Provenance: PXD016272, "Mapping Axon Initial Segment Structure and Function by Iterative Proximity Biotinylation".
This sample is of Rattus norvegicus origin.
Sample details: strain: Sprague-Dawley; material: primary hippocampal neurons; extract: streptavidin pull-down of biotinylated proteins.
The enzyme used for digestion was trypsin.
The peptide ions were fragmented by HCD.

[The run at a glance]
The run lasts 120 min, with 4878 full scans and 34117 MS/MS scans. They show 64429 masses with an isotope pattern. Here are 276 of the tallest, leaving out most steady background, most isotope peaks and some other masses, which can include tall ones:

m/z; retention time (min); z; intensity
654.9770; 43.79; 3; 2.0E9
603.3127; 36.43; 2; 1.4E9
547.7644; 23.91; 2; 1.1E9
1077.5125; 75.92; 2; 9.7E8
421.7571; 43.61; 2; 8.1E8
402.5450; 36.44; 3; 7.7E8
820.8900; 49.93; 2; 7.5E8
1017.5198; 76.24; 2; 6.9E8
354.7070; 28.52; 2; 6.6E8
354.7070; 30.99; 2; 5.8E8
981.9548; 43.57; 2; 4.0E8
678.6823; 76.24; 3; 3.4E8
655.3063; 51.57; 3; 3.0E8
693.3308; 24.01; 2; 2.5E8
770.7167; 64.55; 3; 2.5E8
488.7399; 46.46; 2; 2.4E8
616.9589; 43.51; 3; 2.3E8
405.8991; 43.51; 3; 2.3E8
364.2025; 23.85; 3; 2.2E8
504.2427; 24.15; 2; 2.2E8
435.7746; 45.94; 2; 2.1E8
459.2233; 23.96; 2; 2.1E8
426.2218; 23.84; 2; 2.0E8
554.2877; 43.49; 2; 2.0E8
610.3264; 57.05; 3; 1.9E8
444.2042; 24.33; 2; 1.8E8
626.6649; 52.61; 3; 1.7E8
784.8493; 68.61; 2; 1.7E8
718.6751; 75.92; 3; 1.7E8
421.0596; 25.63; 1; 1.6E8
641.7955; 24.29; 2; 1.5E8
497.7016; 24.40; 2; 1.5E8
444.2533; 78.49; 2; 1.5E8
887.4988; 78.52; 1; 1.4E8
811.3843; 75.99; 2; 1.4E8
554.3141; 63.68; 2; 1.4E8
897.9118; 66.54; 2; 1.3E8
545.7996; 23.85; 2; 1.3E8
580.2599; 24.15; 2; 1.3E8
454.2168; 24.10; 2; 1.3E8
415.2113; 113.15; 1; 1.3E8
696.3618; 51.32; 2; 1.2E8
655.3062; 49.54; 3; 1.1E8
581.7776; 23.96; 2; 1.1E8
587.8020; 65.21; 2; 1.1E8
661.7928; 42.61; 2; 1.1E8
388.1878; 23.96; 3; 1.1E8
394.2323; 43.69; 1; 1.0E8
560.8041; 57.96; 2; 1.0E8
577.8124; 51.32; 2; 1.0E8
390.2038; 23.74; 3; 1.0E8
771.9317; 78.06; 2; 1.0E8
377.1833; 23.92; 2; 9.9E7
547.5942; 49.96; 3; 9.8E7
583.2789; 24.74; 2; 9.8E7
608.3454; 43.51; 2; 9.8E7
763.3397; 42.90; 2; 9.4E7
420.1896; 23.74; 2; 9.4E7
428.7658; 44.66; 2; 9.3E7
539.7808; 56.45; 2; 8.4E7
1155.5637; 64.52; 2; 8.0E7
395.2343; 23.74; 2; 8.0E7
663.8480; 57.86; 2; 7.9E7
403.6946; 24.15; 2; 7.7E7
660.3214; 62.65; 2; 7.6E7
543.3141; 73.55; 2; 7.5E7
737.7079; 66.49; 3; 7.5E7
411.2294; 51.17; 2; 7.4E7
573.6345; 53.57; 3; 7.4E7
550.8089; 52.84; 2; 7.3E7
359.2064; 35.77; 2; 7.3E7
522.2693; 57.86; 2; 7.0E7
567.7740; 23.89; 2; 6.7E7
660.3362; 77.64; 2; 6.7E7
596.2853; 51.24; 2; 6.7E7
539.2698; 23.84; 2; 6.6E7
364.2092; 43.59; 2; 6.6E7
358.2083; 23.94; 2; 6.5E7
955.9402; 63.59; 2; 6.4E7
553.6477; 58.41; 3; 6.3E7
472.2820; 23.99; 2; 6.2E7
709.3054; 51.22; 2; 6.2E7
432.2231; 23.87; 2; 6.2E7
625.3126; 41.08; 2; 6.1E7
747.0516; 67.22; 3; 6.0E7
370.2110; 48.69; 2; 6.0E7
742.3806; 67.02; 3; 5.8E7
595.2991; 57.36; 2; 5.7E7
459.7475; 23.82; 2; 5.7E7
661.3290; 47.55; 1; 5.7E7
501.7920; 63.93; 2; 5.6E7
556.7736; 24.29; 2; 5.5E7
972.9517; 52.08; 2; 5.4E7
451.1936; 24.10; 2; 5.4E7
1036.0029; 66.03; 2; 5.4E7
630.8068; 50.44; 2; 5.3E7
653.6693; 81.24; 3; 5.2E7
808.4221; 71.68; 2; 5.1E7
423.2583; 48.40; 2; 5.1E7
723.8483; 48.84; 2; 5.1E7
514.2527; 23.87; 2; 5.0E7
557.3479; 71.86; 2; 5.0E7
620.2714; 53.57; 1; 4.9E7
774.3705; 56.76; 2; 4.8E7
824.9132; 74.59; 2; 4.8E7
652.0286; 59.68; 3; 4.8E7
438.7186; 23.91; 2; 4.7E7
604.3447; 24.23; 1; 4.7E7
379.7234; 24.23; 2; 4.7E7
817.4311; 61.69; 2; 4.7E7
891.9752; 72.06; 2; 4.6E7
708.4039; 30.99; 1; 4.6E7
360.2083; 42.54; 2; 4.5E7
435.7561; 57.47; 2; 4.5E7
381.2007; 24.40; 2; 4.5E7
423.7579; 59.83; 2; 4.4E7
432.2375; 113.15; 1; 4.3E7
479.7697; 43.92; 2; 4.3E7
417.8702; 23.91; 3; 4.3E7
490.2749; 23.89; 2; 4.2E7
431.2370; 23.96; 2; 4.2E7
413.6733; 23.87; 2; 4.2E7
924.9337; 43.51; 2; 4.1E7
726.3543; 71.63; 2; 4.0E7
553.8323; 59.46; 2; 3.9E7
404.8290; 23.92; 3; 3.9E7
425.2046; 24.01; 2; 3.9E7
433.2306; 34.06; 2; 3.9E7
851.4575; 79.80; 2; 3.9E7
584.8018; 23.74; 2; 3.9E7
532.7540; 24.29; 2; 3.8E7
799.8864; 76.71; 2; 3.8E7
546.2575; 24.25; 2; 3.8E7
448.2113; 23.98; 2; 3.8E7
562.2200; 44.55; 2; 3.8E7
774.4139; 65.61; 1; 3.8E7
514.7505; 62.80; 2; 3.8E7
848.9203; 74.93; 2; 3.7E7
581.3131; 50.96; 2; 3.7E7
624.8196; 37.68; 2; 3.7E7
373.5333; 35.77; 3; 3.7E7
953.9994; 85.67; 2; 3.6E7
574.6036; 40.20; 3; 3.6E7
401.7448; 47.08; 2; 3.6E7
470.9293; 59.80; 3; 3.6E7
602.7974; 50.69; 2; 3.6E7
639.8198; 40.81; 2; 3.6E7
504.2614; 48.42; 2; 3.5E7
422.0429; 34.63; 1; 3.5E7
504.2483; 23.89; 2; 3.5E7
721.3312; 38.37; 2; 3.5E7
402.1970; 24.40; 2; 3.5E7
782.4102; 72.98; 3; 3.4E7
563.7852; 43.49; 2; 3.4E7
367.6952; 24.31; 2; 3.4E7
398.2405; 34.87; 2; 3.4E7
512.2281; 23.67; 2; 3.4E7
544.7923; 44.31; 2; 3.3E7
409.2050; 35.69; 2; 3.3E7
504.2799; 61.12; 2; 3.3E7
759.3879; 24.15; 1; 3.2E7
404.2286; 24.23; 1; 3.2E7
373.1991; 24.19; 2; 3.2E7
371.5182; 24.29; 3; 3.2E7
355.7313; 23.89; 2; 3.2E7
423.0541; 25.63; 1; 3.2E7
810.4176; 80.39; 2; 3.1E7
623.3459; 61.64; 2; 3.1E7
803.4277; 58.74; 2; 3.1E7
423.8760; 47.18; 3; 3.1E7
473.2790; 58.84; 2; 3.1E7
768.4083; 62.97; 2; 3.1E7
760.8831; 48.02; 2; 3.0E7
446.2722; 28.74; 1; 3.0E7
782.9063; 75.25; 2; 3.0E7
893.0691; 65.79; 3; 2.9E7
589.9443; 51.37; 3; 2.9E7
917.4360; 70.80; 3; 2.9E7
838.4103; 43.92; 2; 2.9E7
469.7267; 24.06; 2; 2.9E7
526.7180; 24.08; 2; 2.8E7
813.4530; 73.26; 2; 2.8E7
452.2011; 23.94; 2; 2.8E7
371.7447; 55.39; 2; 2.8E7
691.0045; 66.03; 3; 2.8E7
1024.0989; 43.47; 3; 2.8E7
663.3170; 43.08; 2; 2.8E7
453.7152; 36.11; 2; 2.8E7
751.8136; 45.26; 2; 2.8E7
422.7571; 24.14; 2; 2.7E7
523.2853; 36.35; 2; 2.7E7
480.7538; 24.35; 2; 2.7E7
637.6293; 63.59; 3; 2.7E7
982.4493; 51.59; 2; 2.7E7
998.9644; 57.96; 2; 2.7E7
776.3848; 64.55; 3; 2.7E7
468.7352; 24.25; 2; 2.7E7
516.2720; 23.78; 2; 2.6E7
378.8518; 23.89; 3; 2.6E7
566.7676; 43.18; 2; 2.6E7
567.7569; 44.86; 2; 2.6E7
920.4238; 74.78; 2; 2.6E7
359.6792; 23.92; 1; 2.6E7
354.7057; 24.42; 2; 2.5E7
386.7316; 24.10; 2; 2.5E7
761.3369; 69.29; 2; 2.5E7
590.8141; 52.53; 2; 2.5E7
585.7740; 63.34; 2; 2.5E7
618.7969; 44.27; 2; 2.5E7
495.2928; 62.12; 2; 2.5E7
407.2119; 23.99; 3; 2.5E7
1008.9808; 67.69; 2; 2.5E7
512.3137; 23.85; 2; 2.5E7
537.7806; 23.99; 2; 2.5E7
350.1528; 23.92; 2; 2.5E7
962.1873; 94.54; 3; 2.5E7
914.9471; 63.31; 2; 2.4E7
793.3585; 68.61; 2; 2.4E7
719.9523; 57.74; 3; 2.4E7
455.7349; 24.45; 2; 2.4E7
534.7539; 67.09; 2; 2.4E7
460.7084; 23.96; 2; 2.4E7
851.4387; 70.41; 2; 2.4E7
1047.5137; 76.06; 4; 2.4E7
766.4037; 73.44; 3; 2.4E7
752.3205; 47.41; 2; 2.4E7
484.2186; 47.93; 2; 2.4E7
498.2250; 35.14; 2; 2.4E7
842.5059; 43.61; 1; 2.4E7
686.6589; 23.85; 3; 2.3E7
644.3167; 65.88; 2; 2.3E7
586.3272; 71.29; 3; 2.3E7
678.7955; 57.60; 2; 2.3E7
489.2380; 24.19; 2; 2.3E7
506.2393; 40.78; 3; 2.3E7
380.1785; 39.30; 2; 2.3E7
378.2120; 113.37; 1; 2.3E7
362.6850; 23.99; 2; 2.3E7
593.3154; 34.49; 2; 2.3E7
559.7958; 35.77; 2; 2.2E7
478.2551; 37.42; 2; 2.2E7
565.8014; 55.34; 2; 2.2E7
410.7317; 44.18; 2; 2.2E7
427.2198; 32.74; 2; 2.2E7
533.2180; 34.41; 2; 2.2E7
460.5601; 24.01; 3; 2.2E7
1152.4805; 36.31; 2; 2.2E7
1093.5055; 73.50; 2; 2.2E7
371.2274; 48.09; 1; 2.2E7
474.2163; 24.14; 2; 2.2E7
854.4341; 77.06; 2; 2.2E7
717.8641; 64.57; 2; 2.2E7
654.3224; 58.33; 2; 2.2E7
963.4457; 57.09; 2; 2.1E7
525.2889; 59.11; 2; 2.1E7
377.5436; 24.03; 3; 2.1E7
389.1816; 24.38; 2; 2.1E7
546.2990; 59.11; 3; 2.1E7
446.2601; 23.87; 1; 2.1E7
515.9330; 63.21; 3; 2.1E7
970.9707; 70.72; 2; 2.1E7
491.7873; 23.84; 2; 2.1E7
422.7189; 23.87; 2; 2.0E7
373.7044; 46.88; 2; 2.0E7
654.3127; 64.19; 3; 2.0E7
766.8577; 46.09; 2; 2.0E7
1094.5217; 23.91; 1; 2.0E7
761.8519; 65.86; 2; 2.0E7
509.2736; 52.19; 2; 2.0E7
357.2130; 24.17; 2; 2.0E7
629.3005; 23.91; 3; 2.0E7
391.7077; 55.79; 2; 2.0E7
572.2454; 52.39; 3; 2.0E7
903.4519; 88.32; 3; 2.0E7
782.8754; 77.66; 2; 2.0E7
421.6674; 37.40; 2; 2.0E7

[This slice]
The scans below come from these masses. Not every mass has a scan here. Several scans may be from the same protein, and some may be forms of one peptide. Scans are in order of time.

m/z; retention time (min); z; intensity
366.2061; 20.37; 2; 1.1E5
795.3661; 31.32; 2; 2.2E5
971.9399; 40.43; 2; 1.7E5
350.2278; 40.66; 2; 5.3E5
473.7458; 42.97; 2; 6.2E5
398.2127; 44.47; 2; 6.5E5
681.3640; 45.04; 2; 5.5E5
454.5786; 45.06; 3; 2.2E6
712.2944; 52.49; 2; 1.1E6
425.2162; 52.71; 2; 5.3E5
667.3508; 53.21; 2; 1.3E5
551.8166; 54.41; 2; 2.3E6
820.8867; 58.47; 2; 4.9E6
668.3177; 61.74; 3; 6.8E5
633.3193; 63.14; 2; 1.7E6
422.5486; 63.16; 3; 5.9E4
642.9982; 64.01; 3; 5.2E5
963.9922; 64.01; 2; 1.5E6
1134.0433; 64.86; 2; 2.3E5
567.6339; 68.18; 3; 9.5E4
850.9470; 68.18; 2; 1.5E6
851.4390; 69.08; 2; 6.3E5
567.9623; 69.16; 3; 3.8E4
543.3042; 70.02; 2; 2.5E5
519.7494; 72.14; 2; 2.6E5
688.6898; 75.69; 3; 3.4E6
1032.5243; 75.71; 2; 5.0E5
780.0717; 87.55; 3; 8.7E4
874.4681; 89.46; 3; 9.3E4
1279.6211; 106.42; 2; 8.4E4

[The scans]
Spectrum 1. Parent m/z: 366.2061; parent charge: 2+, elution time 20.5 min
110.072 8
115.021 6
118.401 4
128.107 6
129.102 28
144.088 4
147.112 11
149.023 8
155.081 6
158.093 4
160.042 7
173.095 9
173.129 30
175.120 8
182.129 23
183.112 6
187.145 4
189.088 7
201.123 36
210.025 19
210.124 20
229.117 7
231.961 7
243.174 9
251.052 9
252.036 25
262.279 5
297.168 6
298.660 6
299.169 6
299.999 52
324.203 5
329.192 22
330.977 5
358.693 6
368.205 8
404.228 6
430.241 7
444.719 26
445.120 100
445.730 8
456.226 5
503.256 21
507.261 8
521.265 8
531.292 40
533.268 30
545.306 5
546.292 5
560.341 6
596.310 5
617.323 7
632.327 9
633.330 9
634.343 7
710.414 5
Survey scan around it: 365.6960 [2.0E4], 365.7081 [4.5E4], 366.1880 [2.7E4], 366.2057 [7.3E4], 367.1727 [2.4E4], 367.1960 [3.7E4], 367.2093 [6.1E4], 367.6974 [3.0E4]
Peptide: VTTTPGR
Assignment confidence: confident
Interpreted peaks: y1-NH3 = 158.093, a2 = 173.129, y1 = 175.120, b2-H2O = 183.112, b2 = 201.123, y3 = 329.192, y4 = 430.241, y5 = 531.292, y6 = 632.327

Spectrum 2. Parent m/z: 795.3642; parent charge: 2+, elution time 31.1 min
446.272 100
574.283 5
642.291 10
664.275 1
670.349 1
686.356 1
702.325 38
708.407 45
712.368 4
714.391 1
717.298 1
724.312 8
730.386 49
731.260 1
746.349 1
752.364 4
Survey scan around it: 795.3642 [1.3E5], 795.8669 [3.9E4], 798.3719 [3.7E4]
Peptide: no confident match

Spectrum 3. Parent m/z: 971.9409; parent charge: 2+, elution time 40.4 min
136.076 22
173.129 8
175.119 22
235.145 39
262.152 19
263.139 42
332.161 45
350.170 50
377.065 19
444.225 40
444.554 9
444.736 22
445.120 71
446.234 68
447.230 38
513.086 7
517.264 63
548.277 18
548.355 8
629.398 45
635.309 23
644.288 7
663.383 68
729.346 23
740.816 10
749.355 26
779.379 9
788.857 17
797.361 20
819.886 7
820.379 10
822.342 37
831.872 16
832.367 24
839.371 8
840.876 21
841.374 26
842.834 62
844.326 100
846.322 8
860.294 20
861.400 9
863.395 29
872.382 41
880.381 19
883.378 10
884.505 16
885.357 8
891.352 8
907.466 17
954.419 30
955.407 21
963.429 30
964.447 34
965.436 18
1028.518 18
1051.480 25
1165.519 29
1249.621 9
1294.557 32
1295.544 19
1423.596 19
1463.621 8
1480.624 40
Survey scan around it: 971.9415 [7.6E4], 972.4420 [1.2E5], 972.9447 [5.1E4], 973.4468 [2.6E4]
Peptide: VYSLGEENSTNNSTGQSR
Assignment confidence: confident
Interpreted peaks: Imm-Y = 136.076, y1 = 175.119, a2 = 235.145, y2 = 262.152, b2 = 263.139, b3-H2O = 332.161, b3 = 350.170, y4 = 447.230, y5 = 548.277, y6 = 635.309, y14++ = 740.816, y7 = 749.355, y15-NH3++ = 788.857, y15++ = 797.361, y16-H2O++ = 831.872, y16-NH3++ = 832.367, y16++ = 840.876, y16++ 13C = 841.374, y8 = 863.395, prec-NH3++ = 963.429, y9 = 964.447, y10 = 1051.480, y11 = 1165.519, y12 = 1294.557, y13 = 1423.596, y14-NH3 = 1463.621, y14 = 1480.624

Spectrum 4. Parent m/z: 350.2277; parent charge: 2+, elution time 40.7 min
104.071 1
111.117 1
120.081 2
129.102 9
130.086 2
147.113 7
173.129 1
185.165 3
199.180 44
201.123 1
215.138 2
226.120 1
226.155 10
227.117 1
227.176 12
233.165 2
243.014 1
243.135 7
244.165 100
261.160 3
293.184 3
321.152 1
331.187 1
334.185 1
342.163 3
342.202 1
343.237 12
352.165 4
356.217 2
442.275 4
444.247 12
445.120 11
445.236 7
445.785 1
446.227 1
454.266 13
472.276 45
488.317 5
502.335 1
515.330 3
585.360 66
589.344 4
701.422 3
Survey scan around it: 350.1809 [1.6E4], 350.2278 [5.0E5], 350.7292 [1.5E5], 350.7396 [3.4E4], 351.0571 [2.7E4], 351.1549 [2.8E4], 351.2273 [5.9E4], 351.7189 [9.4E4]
Peptide: KGKAAPK
Assignment confidence: leaning
Interpreted peaks: y1-H2O = 129.102, y1-NH3 = 130.086, y1 = 147.113, y2-H2O = 226.155, y2 = 244.165

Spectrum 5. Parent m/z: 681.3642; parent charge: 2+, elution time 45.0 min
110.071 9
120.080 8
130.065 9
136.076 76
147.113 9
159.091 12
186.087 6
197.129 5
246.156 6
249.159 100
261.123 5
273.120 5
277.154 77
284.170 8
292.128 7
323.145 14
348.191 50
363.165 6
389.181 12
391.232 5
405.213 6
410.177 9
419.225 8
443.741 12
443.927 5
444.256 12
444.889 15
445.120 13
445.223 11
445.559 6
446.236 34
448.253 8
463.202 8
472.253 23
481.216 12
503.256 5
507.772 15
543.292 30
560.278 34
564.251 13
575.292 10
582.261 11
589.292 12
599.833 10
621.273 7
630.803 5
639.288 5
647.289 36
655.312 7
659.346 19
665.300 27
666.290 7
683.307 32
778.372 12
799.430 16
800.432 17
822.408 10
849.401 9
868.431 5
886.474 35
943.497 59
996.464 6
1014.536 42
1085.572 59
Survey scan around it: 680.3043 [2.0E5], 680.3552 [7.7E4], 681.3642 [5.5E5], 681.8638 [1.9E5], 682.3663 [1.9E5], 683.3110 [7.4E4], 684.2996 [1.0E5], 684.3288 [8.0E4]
Peptide: YLAAGPTIQYHK
Assignment confidence: confident
Interpreted peaks: Imm-H = 110.071, Imm-Y = 136.076, y1 = 147.113, a2 = 249.159, b2 = 277.154, y2 = 284.170, int(QY) = 292.128, b3 = 348.191, a4 = 391.232, int(IQY) = 405.213, b4 = 419.225, y7++ = 443.741, y8++ = 472.253, y9++ = 507.772, y10++ = 543.292, y4 = 575.292, y11++ = 599.833, y7 = 886.474, y8 = 943.497, y9 = 1014.536, y10 = 1085.572

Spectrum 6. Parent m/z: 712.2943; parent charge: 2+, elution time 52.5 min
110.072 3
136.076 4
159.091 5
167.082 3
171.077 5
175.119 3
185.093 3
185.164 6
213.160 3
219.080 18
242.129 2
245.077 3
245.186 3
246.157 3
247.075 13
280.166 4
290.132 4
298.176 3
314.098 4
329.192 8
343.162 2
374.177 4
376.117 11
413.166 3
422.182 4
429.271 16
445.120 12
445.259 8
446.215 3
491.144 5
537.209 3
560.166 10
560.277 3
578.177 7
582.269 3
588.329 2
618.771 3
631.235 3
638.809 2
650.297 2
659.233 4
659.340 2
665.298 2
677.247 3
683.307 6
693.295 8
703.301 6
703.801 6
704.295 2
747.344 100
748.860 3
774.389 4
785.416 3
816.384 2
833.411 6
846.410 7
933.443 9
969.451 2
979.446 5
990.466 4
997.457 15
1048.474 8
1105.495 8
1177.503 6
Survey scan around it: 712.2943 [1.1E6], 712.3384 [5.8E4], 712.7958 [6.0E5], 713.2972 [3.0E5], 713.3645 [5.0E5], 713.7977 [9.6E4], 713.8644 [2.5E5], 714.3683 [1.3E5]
Peptide: DMEDSVPLDC[Carbamidomethyl]SR
Assignment confidence: confident
Interpreted peaks: y1 = 175.119, a2 = 219.080, int(ED) = 245.077, b2 = 247.075, y6++ = 374.177, b3 = 376.117, y3 = 422.182, b4 = 491.144, y4 = 537.209, b5-H2O = 560.166, b5 = 578.177, y5 = 650.297, b6-H2O = 659.233, b6 = 677.247, y6 = 747.344, y7 = 846.410, y8 = 933.443, y9 = 1048.474, y10 = 1177.503

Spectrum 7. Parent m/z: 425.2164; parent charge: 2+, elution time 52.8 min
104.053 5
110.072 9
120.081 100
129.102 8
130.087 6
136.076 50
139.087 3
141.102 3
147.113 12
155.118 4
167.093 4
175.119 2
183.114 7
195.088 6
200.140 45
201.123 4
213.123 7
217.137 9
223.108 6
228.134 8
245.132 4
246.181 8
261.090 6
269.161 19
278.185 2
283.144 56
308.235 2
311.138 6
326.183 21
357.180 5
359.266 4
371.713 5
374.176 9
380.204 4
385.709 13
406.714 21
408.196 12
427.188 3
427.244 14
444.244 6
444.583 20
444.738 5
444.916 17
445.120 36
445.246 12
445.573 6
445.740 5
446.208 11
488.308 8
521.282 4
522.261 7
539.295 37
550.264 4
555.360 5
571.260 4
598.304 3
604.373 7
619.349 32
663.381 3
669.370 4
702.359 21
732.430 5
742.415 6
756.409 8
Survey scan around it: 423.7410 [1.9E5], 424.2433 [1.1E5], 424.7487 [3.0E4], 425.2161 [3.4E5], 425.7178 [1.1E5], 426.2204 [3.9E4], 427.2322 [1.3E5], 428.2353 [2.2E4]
Peptide: FYNVGHL
Assignment confidence: fairly confident
Interpreted peaks: Imm-H = 110.072, Imm-F = 120.081, Imm-Y = 136.076, int(GH-CO) = 167.093, int(GH) = 195.088, y2 = 269.161, a2 = 283.144, b2 = 311.138, y3 = 326.183, y5-NH3 = 522.261, y5 = 539.295, y6 = 702.359

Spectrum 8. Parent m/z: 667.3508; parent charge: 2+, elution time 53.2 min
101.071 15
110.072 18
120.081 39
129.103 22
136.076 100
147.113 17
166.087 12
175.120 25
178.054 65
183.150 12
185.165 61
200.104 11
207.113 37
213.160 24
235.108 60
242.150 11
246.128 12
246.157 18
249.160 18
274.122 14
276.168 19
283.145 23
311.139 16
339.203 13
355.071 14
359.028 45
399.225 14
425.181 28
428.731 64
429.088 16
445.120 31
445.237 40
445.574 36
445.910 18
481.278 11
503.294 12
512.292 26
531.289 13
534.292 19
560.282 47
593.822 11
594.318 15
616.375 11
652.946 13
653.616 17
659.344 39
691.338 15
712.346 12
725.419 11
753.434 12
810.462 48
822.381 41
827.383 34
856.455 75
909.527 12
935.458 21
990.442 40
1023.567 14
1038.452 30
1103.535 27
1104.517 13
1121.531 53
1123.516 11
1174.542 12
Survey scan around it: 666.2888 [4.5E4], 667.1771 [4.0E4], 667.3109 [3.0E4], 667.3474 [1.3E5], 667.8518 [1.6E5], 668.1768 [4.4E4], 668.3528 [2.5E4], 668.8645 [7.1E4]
Relative to scan 7, this peptide measures about 484.27 Da heavier. The peaks in common include that scan's b2. Moved by the same mass: scan 7's y2 to 753.434 (y6 here), y3 to 810.462 (y7 here), y5 to 1023.567 (y9 here).
Peptide: FYNVGHLSIQR
Assignment confidence: fairly confident
Interpreted peaks: Imm-Q = 101.071, Imm-H = 110.072, Imm-F = 120.081, Imm-Y = 136.076, y1 = 175.120, a2 = 283.145, b2 = 311.139, b3 = 425.181, y4 = 503.294, y9++ = 512.292, y10++ = 593.822, y10++ 13C = 594.318, y5 = 616.375, y6 = 753.434, y7 = 810.462, y8 = 909.527, y9 = 1023.567

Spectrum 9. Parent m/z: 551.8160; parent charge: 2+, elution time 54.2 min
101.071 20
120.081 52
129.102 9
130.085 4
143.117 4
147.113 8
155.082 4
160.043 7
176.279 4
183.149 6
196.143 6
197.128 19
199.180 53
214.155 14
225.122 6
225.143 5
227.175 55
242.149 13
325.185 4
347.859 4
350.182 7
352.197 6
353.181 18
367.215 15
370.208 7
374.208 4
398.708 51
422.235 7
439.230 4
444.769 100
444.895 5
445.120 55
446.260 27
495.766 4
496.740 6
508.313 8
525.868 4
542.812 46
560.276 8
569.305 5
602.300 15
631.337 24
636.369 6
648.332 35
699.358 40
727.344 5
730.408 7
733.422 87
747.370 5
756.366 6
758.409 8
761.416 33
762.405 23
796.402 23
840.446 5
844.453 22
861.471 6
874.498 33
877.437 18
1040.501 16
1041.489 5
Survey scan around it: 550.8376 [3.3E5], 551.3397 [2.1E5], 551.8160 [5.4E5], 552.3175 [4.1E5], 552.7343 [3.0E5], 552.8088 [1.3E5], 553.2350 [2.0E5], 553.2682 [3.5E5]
Peptide: QLQPQFTLK
Assignment confidence: confident
Interpreted peaks: a1 = 101.071, Imm-F = 120.081, y1-H2O = 129.102, y1-NH3 = 130.085, y1 = 147.113, a2 = 214.155, b2-NH3 = 225.122, b2 = 242.149, b3-H2O = 352.197, b3-NH3 = 353.181, y6++ = 367.215, b3 = 370.208, y7-H2O++ = 422.235, y4 = 508.313, prec-H2O++ = 542.812, y5 = 636.369, y6 = 733.422, y7-NH3 = 844.453

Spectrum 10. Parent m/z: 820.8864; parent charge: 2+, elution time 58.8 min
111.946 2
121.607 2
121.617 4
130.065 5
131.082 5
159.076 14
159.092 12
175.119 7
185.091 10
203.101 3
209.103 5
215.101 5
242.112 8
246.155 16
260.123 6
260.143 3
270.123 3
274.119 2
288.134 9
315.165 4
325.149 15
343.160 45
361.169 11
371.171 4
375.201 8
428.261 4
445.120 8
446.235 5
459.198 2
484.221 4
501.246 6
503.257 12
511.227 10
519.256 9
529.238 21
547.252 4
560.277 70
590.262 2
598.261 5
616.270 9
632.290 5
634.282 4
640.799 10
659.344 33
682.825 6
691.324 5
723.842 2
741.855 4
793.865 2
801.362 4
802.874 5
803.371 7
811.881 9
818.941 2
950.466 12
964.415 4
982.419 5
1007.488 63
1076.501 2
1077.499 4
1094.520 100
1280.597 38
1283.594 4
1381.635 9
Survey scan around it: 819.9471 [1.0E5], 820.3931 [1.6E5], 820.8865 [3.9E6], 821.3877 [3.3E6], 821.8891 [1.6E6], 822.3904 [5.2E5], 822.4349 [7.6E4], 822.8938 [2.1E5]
Peptide: no confident match

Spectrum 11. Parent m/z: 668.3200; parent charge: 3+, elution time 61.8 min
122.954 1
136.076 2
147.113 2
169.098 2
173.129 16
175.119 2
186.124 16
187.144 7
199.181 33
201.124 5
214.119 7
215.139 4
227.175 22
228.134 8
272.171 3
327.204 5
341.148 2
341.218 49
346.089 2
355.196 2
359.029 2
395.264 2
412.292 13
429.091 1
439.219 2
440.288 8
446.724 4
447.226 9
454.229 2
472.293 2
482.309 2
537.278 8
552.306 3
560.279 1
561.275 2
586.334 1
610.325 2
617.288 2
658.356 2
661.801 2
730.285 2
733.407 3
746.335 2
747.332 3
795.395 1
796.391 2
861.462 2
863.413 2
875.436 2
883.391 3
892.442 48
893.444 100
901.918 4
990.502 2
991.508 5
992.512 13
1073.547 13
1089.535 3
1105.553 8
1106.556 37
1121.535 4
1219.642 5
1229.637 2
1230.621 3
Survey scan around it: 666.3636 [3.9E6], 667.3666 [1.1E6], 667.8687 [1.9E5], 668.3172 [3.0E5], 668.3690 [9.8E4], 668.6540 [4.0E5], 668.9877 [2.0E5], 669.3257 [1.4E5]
Peptide: SLDDDLDGVPLDAAEDSKK
Assignment confidence: fairly confident
Interpreted peaks: y1 = 147.113, a2 = 173.129, b2 = 201.124, y10++ = 537.278, y8 = 863.413, y17++ = 901.918, y10 = 1073.547, y12 = 1229.637

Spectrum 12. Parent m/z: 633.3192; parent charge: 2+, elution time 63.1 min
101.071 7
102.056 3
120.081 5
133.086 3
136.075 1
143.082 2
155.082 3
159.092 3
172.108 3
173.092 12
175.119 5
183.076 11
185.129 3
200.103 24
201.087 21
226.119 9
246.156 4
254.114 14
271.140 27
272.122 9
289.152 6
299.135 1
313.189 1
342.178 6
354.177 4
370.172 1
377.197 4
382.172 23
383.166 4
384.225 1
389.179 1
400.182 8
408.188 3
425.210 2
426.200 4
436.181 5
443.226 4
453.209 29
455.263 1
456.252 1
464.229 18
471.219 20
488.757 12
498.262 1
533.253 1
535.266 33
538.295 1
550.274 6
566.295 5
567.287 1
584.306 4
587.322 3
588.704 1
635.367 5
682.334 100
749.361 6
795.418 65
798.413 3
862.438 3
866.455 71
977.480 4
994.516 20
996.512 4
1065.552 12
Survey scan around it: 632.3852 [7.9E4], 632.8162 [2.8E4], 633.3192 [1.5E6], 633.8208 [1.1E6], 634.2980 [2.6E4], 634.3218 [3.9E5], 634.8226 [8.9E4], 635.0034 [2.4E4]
Peptide: EAAQAIFASMAR
Assignment confidence: confident
Interpreted peaks: Imm-Q = 101.071, a1 = 102.056, Imm-F = 120.081, int(AA) = 143.082, int(AQ-CO) = 172.108, a2 = 173.092, y1 = 175.119, b2-H2O = 183.076, int(AI) = 185.129, int(AQ) = 200.103, b2 = 201.087, y2 = 246.156, b3-H2O = 254.114, int(AAQ) = 271.140, b3 = 272.122, int(QAI) = 313.189, int(AAQA) = 342.178, y3 = 377.197, b4-H2O = 382.172, int(AQAI) = 384.225, b4 = 400.182, a5 = 443.226, b5-H2O = 453.209, y4 = 464.229, b5 = 471.219, y9-H2O++ = 488.757, y5 = 535.266, b6-H2O = 566.295, b6 = 584.306, y6 = 682.334, y7 = 795.418, y8 = 866.455, y9-NH3 = 977.480, y9 = 994.516, y10 = 1065.552

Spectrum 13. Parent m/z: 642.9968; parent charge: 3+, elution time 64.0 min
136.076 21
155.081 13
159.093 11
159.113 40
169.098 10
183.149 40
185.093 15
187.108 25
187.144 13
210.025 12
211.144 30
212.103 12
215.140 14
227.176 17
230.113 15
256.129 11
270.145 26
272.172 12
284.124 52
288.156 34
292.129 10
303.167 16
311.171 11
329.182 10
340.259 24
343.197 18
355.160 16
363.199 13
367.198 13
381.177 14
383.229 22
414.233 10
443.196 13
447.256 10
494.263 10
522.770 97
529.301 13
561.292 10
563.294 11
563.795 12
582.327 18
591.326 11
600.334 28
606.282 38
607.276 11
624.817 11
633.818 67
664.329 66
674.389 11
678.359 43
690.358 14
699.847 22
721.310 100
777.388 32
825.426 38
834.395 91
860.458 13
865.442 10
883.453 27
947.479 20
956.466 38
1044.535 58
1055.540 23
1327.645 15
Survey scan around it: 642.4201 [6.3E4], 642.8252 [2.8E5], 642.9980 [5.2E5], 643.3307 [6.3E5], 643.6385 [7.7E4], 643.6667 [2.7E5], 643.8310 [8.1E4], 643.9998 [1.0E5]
Peptide: SVTIQAPGEPLLDNESTR
Assignment confidence: confident
Interpreted peaks: int(PG) = 155.081, a2 = 159.113, b2-H2O = 169.098, int(PL-CO) = 183.149, b2 = 187.108, int(TI-CO) = 187.144, int(PL) = 211.144, int(TI) = 215.140, int(LL) = 227.176, b3-H2O = 270.145, int(PGE) = 284.124, b3 = 288.156, int(TIQ) = 343.197, int(APGE) = 355.160, y3 = 363.199, int(PGEP) = 381.177, b4-H2O = 383.229, int(TIQA) = 414.233, int(PGEPL) = 494.263, y9++ = 522.770, b5 = 529.301, b6-H2O = 582.327, b6 = 600.334, y5 = 606.282, y12++ = 664.329, y13++ = 699.847, y6 = 721.310, y7 = 834.395, b9-H2O = 865.442, b9 = 883.453, y8 = 947.479, y9 = 1044.535, y12 = 1327.645

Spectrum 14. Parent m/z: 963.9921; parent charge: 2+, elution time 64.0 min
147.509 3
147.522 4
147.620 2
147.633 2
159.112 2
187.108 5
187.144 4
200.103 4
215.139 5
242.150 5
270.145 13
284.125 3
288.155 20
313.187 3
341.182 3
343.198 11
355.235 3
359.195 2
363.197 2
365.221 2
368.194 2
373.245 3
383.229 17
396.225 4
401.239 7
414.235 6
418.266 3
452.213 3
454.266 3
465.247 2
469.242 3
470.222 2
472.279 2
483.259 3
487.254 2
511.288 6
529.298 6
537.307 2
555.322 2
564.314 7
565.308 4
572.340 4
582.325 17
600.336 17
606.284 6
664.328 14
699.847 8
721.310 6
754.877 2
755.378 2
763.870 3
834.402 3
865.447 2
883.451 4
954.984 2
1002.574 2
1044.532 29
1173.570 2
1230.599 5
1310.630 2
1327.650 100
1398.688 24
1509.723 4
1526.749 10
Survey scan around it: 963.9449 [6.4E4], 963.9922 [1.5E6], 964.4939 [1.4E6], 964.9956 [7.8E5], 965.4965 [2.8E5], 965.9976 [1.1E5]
Same neutral mass as scan 13, in a different charge state and at about the same time. The peaks in common include that scan's y3, y5, y6, y7, y9, y12, y12++ and y13++.
Peptide: SVTIQAPGEPLLDNESTR
Assignment confidence: confident
Interpreted peaks: a2 = 159.112, b2 = 187.108, int(TI-CO) = 187.144, int(QA) = 200.103, int(TI) = 215.139, int(IQ) = 242.150, b3-H2O = 270.145, int(PGE) = 284.125, b3 = 288.155, int(IQA) = 313.187, int(TIQ) = 343.198, y3 = 363.197, a4 = 373.245, b4-H2O = 383.229, b4 = 401.239, int(TIQA) = 414.235, b5-H2O = 511.288, b5 = 529.298, a6 = 572.340, b6-H2O = 582.325, b6 = 600.336, y5 = 606.284, y12++ = 664.328, y13++ = 699.847, y6 = 721.310, y14-H2O++ = 754.877, y14-H2O++ 13C = 755.378, y14++ = 763.870, y7 = 834.402, b9-H2O = 865.447, b9 = 883.451, prec-H2O++ = 954.984, y9 = 1044.532, y10 = 1173.570, y11 = 1230.599, y12-NH3 = 1310.630, y12 = 1327.650, y13 = 1398.688, y14-NH3 = 1509.723, y14 = 1526.749

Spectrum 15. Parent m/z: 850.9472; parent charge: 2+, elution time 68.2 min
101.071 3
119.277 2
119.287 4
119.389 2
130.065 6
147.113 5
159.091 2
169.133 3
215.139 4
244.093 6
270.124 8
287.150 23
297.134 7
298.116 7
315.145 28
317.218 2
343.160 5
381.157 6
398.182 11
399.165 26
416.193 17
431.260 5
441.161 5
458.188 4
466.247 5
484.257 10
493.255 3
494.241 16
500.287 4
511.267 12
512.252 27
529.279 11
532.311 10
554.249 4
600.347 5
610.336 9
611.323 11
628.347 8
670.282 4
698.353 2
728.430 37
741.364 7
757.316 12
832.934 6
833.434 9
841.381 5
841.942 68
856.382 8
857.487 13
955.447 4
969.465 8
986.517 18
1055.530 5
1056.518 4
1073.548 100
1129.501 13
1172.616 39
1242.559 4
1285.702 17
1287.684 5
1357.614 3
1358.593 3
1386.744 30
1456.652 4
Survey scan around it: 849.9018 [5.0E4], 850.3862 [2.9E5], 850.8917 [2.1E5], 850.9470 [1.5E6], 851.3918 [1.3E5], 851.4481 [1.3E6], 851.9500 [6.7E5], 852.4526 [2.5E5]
Peptide: QWTLVSEEPVTNGLK
Assignment confidence: confident
Interpreted peaks: a1 = 101.071, y1 = 147.113, Imm-W = 159.091, int(TL) = 215.139, a2 = 287.150, b2-H2O = 297.134, b2-NH3 = 298.116, b2 = 315.145, y3 = 317.218, b3-H2O = 398.182, b3-NH3 = 399.165, b3 = 416.193, y4 = 431.260, int(WTLV) = 500.287, b4-H2O = 511.267, b4-NH3 = 512.252, b4 = 529.279, y5 = 532.311, a5 = 600.347, b5-H2O = 610.336, b5-NH3 = 611.323, b5 = 628.347, b6-NH3 = 698.353, y7 = 728.430, prec-H2O++ = 841.942, b8-H2O = 955.447, y9 = 986.517, y10-H2O = 1055.530, y10-NH3 = 1056.518, y10 = 1073.548, y11 = 1172.616, y12 = 1285.702, y13 = 1386.744

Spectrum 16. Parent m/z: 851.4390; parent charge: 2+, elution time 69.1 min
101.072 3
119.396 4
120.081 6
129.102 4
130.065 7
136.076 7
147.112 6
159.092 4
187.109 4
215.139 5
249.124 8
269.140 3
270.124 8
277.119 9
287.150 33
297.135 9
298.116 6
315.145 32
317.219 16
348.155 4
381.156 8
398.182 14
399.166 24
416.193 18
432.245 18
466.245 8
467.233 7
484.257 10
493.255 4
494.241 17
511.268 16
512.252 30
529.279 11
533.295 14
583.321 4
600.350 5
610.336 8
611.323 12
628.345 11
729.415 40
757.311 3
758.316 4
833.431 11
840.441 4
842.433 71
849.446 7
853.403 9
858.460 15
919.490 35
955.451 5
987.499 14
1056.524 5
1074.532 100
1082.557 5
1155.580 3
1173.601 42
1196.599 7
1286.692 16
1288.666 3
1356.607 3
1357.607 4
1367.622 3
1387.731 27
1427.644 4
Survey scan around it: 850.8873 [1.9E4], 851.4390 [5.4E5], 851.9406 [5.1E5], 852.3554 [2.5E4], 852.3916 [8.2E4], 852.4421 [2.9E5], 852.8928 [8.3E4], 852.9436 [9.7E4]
Compared with scan 15, this peptide measures about 0.98 Da heavier. Shared peaks include scan 15's b2, b3, b4, b5, y1 and y3. Moved by the same mass: scan 15's y4 to 432.245, y5 to 533.295, y7 to 729.415, y9 to 987.499, y10 to 1074.532.
Peptide: QWTLVSEEPVTN[Deamidated]GLK
Assignment confidence: confident
Interpreted peaks: a1 = 101.072, y1-H2O = 129.102, y1 = 147.112, Imm-W = 159.092, int(VS) = 187.109, int(TL) = 215.139, a2 = 287.150, b2-H2O = 297.135, b2-NH3 = 298.116, b2 = 315.145, y3 = 317.219, b3-H2O = 398.182, b3-NH3 = 399.166, b3 = 416.193, y4 = 432.245, b4-H2O = 511.268, b4-NH3 = 512.252, b4 = 529.279, y5 = 533.295, a5 = 600.350, b5-H2O = 610.336, b5-NH3 = 611.323, b5 = 628.345, y7 = 729.415, y8-H2O = 840.441, prec-H2O++ = 842.433, y8 = 858.460, b8-H2O = 955.451, y9 = 987.499, y10-H2O = 1056.524, y10 = 1074.532, y11-H2O = 1155.580, y11 = 1173.601, y12 = 1286.692, y13 = 1387.731

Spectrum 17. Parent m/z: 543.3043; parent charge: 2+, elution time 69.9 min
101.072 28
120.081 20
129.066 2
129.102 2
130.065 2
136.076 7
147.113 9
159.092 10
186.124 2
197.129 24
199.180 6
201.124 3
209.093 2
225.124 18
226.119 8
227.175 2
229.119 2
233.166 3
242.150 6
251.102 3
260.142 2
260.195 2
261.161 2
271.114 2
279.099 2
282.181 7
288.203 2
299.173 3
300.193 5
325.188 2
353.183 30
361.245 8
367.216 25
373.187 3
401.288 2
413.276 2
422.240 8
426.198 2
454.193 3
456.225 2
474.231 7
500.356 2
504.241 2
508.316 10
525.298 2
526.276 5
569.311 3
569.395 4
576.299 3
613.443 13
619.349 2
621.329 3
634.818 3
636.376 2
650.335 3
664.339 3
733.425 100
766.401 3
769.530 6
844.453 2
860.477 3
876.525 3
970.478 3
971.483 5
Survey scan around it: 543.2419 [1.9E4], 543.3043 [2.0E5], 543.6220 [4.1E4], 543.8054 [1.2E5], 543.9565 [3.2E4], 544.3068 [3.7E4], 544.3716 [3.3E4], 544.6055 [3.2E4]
Against scan 9, the neutral mass is about 17.02 Da lighter. The peaks in common include that scan's y1, y4, y5, y6 and y6++. Moved by the same mass: that scan's b2 to 225.124, b3 to 353.183.
Peptide: [Gln->pyro-Glu]-QLQPQFTLK
Assignment confidence: confident
Interpreted peaks: Imm-Q = 101.072, Imm-F = 120.081, y1-H2O = 129.102, y1 = 147.113, a2 = 197.129, b2 = 225.124, int(QP) = 226.119, int(LQ) = 242.150, y2 = 260.195, a3 = 325.188, b3 = 353.183, y3 = 361.245, y6++ = 367.216, int(PQF) = 373.187, y7-H2O++ = 422.240, y4 = 508.316, y5-NH3 = 619.349, y5 = 636.376, y6 = 733.425, y7-NH3 = 844.453

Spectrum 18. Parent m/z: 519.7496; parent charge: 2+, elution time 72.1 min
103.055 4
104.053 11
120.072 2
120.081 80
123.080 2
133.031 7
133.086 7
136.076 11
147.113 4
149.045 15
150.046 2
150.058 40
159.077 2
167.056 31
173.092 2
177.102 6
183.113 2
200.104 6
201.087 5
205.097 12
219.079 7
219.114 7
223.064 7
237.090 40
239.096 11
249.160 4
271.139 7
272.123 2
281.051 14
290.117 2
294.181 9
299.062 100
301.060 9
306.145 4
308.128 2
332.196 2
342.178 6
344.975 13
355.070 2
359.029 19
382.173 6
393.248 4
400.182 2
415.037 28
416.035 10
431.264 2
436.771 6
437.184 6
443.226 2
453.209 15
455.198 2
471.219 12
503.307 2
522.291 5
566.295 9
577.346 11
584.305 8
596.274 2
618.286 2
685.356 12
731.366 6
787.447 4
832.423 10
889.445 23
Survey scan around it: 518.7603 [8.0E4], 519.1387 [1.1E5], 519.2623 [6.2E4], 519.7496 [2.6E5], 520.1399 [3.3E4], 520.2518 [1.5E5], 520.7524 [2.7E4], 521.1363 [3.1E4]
Compared with scan 12, this peptide measures about 227.14 Da lighter. The peaks in common include that scan's b2, b3, b4, b5 and b6. Moved by the same mass: scan 12's y3 to 150.058 (y1 here), y4 to 237.090 (y2 here), y5 to 308.128 (y3 here), y6 to 455.198 (y4 here).
Peptide: EAAQAIFASM
Assignment confidence: confident
Interpreted peaks: Imm-M = 104.053, Imm-F = 120.081, y1 = 150.058, a2 = 173.092, b2 = 201.087, y2-H2O = 219.079, y2 = 237.090, int(AAQ) = 271.139, b3 = 272.123, y3-H2O = 290.117, int(FAS) = 306.145, y3 = 308.128, int(AIF) = 332.196, int(AAQA) = 342.178, b4-H2O = 382.173, b4 = 400.182, y4-H2O = 437.184, a5 = 443.226, b5-H2O = 453.209, y4 = 455.198, b5 = 471.219, b6-H2O = 566.295, b6 = 584.305, b7 = 731.366, b9 = 889.445

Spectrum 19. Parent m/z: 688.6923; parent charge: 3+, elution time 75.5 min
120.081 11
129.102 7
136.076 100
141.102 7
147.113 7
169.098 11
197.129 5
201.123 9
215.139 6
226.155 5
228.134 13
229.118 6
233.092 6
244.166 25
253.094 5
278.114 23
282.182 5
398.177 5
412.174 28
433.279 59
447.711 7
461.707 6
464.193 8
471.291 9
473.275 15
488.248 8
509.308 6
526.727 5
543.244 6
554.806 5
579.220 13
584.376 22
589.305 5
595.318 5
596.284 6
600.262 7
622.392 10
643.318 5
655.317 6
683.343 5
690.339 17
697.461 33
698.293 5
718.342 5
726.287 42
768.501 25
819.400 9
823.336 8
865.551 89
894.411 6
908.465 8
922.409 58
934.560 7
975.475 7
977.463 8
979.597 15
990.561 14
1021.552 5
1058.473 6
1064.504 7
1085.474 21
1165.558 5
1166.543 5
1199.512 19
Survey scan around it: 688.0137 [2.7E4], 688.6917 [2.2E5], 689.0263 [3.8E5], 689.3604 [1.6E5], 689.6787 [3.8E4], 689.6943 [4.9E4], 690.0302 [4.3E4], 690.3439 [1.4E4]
Peptide: YYHDFPVYNPALLNLPK
Assignment confidence: confident
Interpreted peaks: Imm-F = 120.081, y1-H2O = 129.102, Imm-Y = 136.076, int(PA-CO) = 141.102, y1 = 147.113, int(PA) = 169.098, int(PV) = 197.129, y2-H2O = 226.155, int(LN) = 228.134, y2 = 244.166, int(HD) = 253.094, int(YN) = 278.114, int(PAL) = 282.182, b6++ = 412.174, y8++ = 433.279, b7++ = 461.707, b3 = 464.193, y4 = 471.291, int(PALLN) = 509.308, b8++ = 543.244, b4 = 579.220, y5 = 584.376, b9++ = 600.262, int(PALLNL) = 622.392, y6 = 697.461, a5 = 698.293, b5 = 726.287, y7 = 768.501, b6 = 823.336, y8 = 865.551, a7 = 894.411, b7 = 922.409, y9 = 979.597, b8 = 1085.474, b9 = 1199.512

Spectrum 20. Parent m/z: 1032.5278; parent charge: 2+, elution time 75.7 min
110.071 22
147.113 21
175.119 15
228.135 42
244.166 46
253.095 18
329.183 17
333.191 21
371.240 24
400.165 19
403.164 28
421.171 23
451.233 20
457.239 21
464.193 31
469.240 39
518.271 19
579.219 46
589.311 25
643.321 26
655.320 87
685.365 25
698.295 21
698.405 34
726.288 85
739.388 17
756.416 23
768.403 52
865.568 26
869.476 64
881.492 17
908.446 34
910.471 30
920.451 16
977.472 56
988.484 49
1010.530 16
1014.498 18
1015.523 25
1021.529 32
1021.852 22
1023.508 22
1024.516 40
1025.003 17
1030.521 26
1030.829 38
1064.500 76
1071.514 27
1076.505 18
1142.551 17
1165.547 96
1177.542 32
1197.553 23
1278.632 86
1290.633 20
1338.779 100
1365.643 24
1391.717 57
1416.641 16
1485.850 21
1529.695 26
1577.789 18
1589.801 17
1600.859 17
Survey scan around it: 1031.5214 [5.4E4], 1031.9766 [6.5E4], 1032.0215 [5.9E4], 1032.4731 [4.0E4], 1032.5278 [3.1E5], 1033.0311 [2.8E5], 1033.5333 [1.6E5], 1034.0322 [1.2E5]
The same neutral mass as scan 19, in a different charge state and at about the same time. Shared peaks include scan 19's b3, b4, b5, y1 and y2.
Peptide: YYHDFPVYNPALLNLPK
Assignment confidence: fairly confident
Interpreted peaks: Imm-H = 110.071, y1 = 147.113, y2 = 244.166, int(HDF) = 400.165, b3 = 464.193, b4 = 579.219, a5 = 698.295, b5 = 726.288, y15++ = 869.476, y12 = 1338.779, y13 = 1485.850, y14 = 1600.859

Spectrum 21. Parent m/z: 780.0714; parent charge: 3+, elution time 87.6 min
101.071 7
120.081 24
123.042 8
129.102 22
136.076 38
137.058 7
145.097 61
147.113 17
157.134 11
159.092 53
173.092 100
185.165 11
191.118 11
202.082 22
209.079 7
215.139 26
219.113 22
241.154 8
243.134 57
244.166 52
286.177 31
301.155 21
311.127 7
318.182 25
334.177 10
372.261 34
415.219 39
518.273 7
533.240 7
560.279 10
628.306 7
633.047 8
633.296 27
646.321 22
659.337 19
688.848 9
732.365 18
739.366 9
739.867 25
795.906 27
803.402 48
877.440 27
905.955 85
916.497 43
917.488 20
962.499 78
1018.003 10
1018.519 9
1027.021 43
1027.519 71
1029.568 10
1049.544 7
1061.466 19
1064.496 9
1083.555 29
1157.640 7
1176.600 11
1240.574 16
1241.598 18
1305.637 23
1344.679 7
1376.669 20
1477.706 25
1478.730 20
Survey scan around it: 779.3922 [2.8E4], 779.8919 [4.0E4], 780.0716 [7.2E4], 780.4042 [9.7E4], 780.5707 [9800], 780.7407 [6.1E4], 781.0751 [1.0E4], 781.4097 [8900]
Peptide: TAIELGYLTAEQFDEWVKPK
Assignment confidence: confident
Interpreted peaks: Imm-Q = 101.071, Imm-F = 120.081, y1-H2O = 129.102, Imm-Y = 136.076, a2 = 145.097, y1 = 147.113, Imm-W = 159.092, b2 = 173.092, int(LT) = 215.139, int(IE) = 243.134, y2 = 244.166, b3 = 286.177, int(LGY) = 334.177, y3 = 372.261, b4 = 415.219, y11++ = 688.848, y12++ = 739.366, y13++ = 795.906, y14++ = 877.440, y15++ = 905.955, y16++ = 962.499, y17-H2O++ = 1018.003, y17-NH3++ = 1018.519, y17++ = 1027.021, y17++ 13C = 1027.519, y18++ = 1083.555, y9 = 1176.600, y10 = 1305.637, y11 = 1376.669

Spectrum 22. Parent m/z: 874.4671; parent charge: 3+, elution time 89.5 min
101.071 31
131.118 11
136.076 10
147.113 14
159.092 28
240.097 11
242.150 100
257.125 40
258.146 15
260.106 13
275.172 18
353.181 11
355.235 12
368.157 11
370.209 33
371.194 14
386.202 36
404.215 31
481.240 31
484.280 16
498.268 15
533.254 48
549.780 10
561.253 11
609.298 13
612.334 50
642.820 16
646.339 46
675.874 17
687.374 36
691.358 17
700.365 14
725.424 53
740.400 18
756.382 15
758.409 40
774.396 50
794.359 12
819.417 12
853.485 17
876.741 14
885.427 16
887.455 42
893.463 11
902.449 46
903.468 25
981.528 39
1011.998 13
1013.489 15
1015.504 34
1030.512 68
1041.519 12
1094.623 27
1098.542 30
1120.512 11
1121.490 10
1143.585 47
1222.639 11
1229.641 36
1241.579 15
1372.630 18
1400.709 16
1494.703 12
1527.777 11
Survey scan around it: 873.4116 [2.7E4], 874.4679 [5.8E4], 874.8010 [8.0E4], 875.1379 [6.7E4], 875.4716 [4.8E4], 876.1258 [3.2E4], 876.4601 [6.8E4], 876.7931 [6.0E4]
Peptide: LQLEQIQQLQQQLQQQLEEQK
Assignment confidence: confident
Interpreted peaks: Imm-Q = 101.071, y1 = 147.113, b2 = 242.150, int(QQ) = 257.125, y2-NH3 = 258.146, y2 = 275.172, int(QLE-H2O) = 353.181, b3 = 355.235, int(QIQ) = 370.209, int(QLE) = 371.194, y3-H2O = 386.202, y3 = 404.215, b4 = 484.280, int(QIQQ) = 498.268, y4 = 533.254, b5 = 612.334, y5 = 646.339, y11-H2O++ = 691.358, y11++ = 700.365, b6 = 725.424, y6-H2O = 756.382, y6 = 774.396, b7 = 853.485, y7-NH3 = 885.427, y7 = 902.449, b8 = 981.528, y8-NH3 = 1013.489, y8 = 1030.512, b9 = 1094.623, y9 = 1143.585, y12 = 1527.777

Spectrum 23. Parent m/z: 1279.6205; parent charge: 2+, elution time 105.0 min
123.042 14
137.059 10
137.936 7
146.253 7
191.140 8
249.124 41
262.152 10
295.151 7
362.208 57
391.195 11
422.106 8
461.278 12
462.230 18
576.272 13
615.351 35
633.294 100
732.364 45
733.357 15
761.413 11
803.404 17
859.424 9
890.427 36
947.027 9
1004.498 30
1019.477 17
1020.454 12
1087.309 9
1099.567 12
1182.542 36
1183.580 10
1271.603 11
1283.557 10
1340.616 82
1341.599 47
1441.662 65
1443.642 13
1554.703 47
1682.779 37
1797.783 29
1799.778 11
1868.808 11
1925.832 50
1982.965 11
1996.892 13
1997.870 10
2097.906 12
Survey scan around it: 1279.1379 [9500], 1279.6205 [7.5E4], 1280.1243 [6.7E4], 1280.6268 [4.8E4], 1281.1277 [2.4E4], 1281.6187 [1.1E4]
Peptide: unidentified

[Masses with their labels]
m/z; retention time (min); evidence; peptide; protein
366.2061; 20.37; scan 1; VTTTPGR; Hmga1
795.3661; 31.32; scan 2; unknown; -
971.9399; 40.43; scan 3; VYSLGEENSTNNSTGQSR; Vangl2
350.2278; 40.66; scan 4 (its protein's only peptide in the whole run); KGKAAPK (uncertain); Lrriq4, if the peptide is right (rests on one peptide)
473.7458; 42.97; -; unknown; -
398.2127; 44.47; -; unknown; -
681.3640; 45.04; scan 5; YLAAGPTIQYHK; Vangl2
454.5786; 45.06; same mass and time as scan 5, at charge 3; YLAAGPTIQYHK; Vangl2
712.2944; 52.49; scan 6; DMEDSVPLDC[Carbamidomethyl]SR; Vangl2
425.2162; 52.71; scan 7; FYNVGHL; Vangl2
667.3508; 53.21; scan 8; FYNVGHLSIQR; Vangl2
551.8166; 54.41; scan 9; QLQPQFTLK; Vangl2
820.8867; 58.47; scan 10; unknown; -
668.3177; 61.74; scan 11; SLDDDLDGVPLDAAEDSKK; U2surp
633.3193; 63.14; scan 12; EAAQAIFASMAR; Vangl2
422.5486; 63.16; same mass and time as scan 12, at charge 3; EAAQAIFASMAR; Vangl2
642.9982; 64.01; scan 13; SVTIQAPGEPLLDNESTR; Vangl2
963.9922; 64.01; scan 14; SVTIQAPGEPLLDNESTR; Vangl2
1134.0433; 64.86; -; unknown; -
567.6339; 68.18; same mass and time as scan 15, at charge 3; QWTLVSEEPVTNGLK; Vangl2
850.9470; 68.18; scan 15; QWTLVSEEPVTNGLK; Vangl2
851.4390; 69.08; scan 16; QWTLVSEEPVTN[Deamidated]GLK; Vangl2
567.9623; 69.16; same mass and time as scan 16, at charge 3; QWTLVSEEPVTN[Deamidated]GLK; Vangl2
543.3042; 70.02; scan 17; [Gln->pyro-Glu]-QLQPQFTLK; Vangl2
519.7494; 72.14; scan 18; EAAQAIFASM; Vangl2
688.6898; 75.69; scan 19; YYHDFPVYNPALLNLPK; Vangl2
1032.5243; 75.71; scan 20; YYHDFPVYNPALLNLPK; Vangl2
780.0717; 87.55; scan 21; TAIELGYLTAEQFDEWVKPK; Fh
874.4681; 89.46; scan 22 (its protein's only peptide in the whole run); LQLEQIQQLQQQLQQQLEEQK; Bsn (rests on one peptide)
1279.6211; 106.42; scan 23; unknown; -

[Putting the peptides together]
- Scans 3, 5, 6, 7, 8, 9, 12, 13, 14, 15, 16, 17, 18, 19 and 20: 11 peptides of Vang-like protein 2 (Vangl2, P84889). These scans cover residues 43-60, 94-105, 241-249, 260-270, 279-295, 307-324, 389-400, 441-452 and 459-473 of its 521 residues.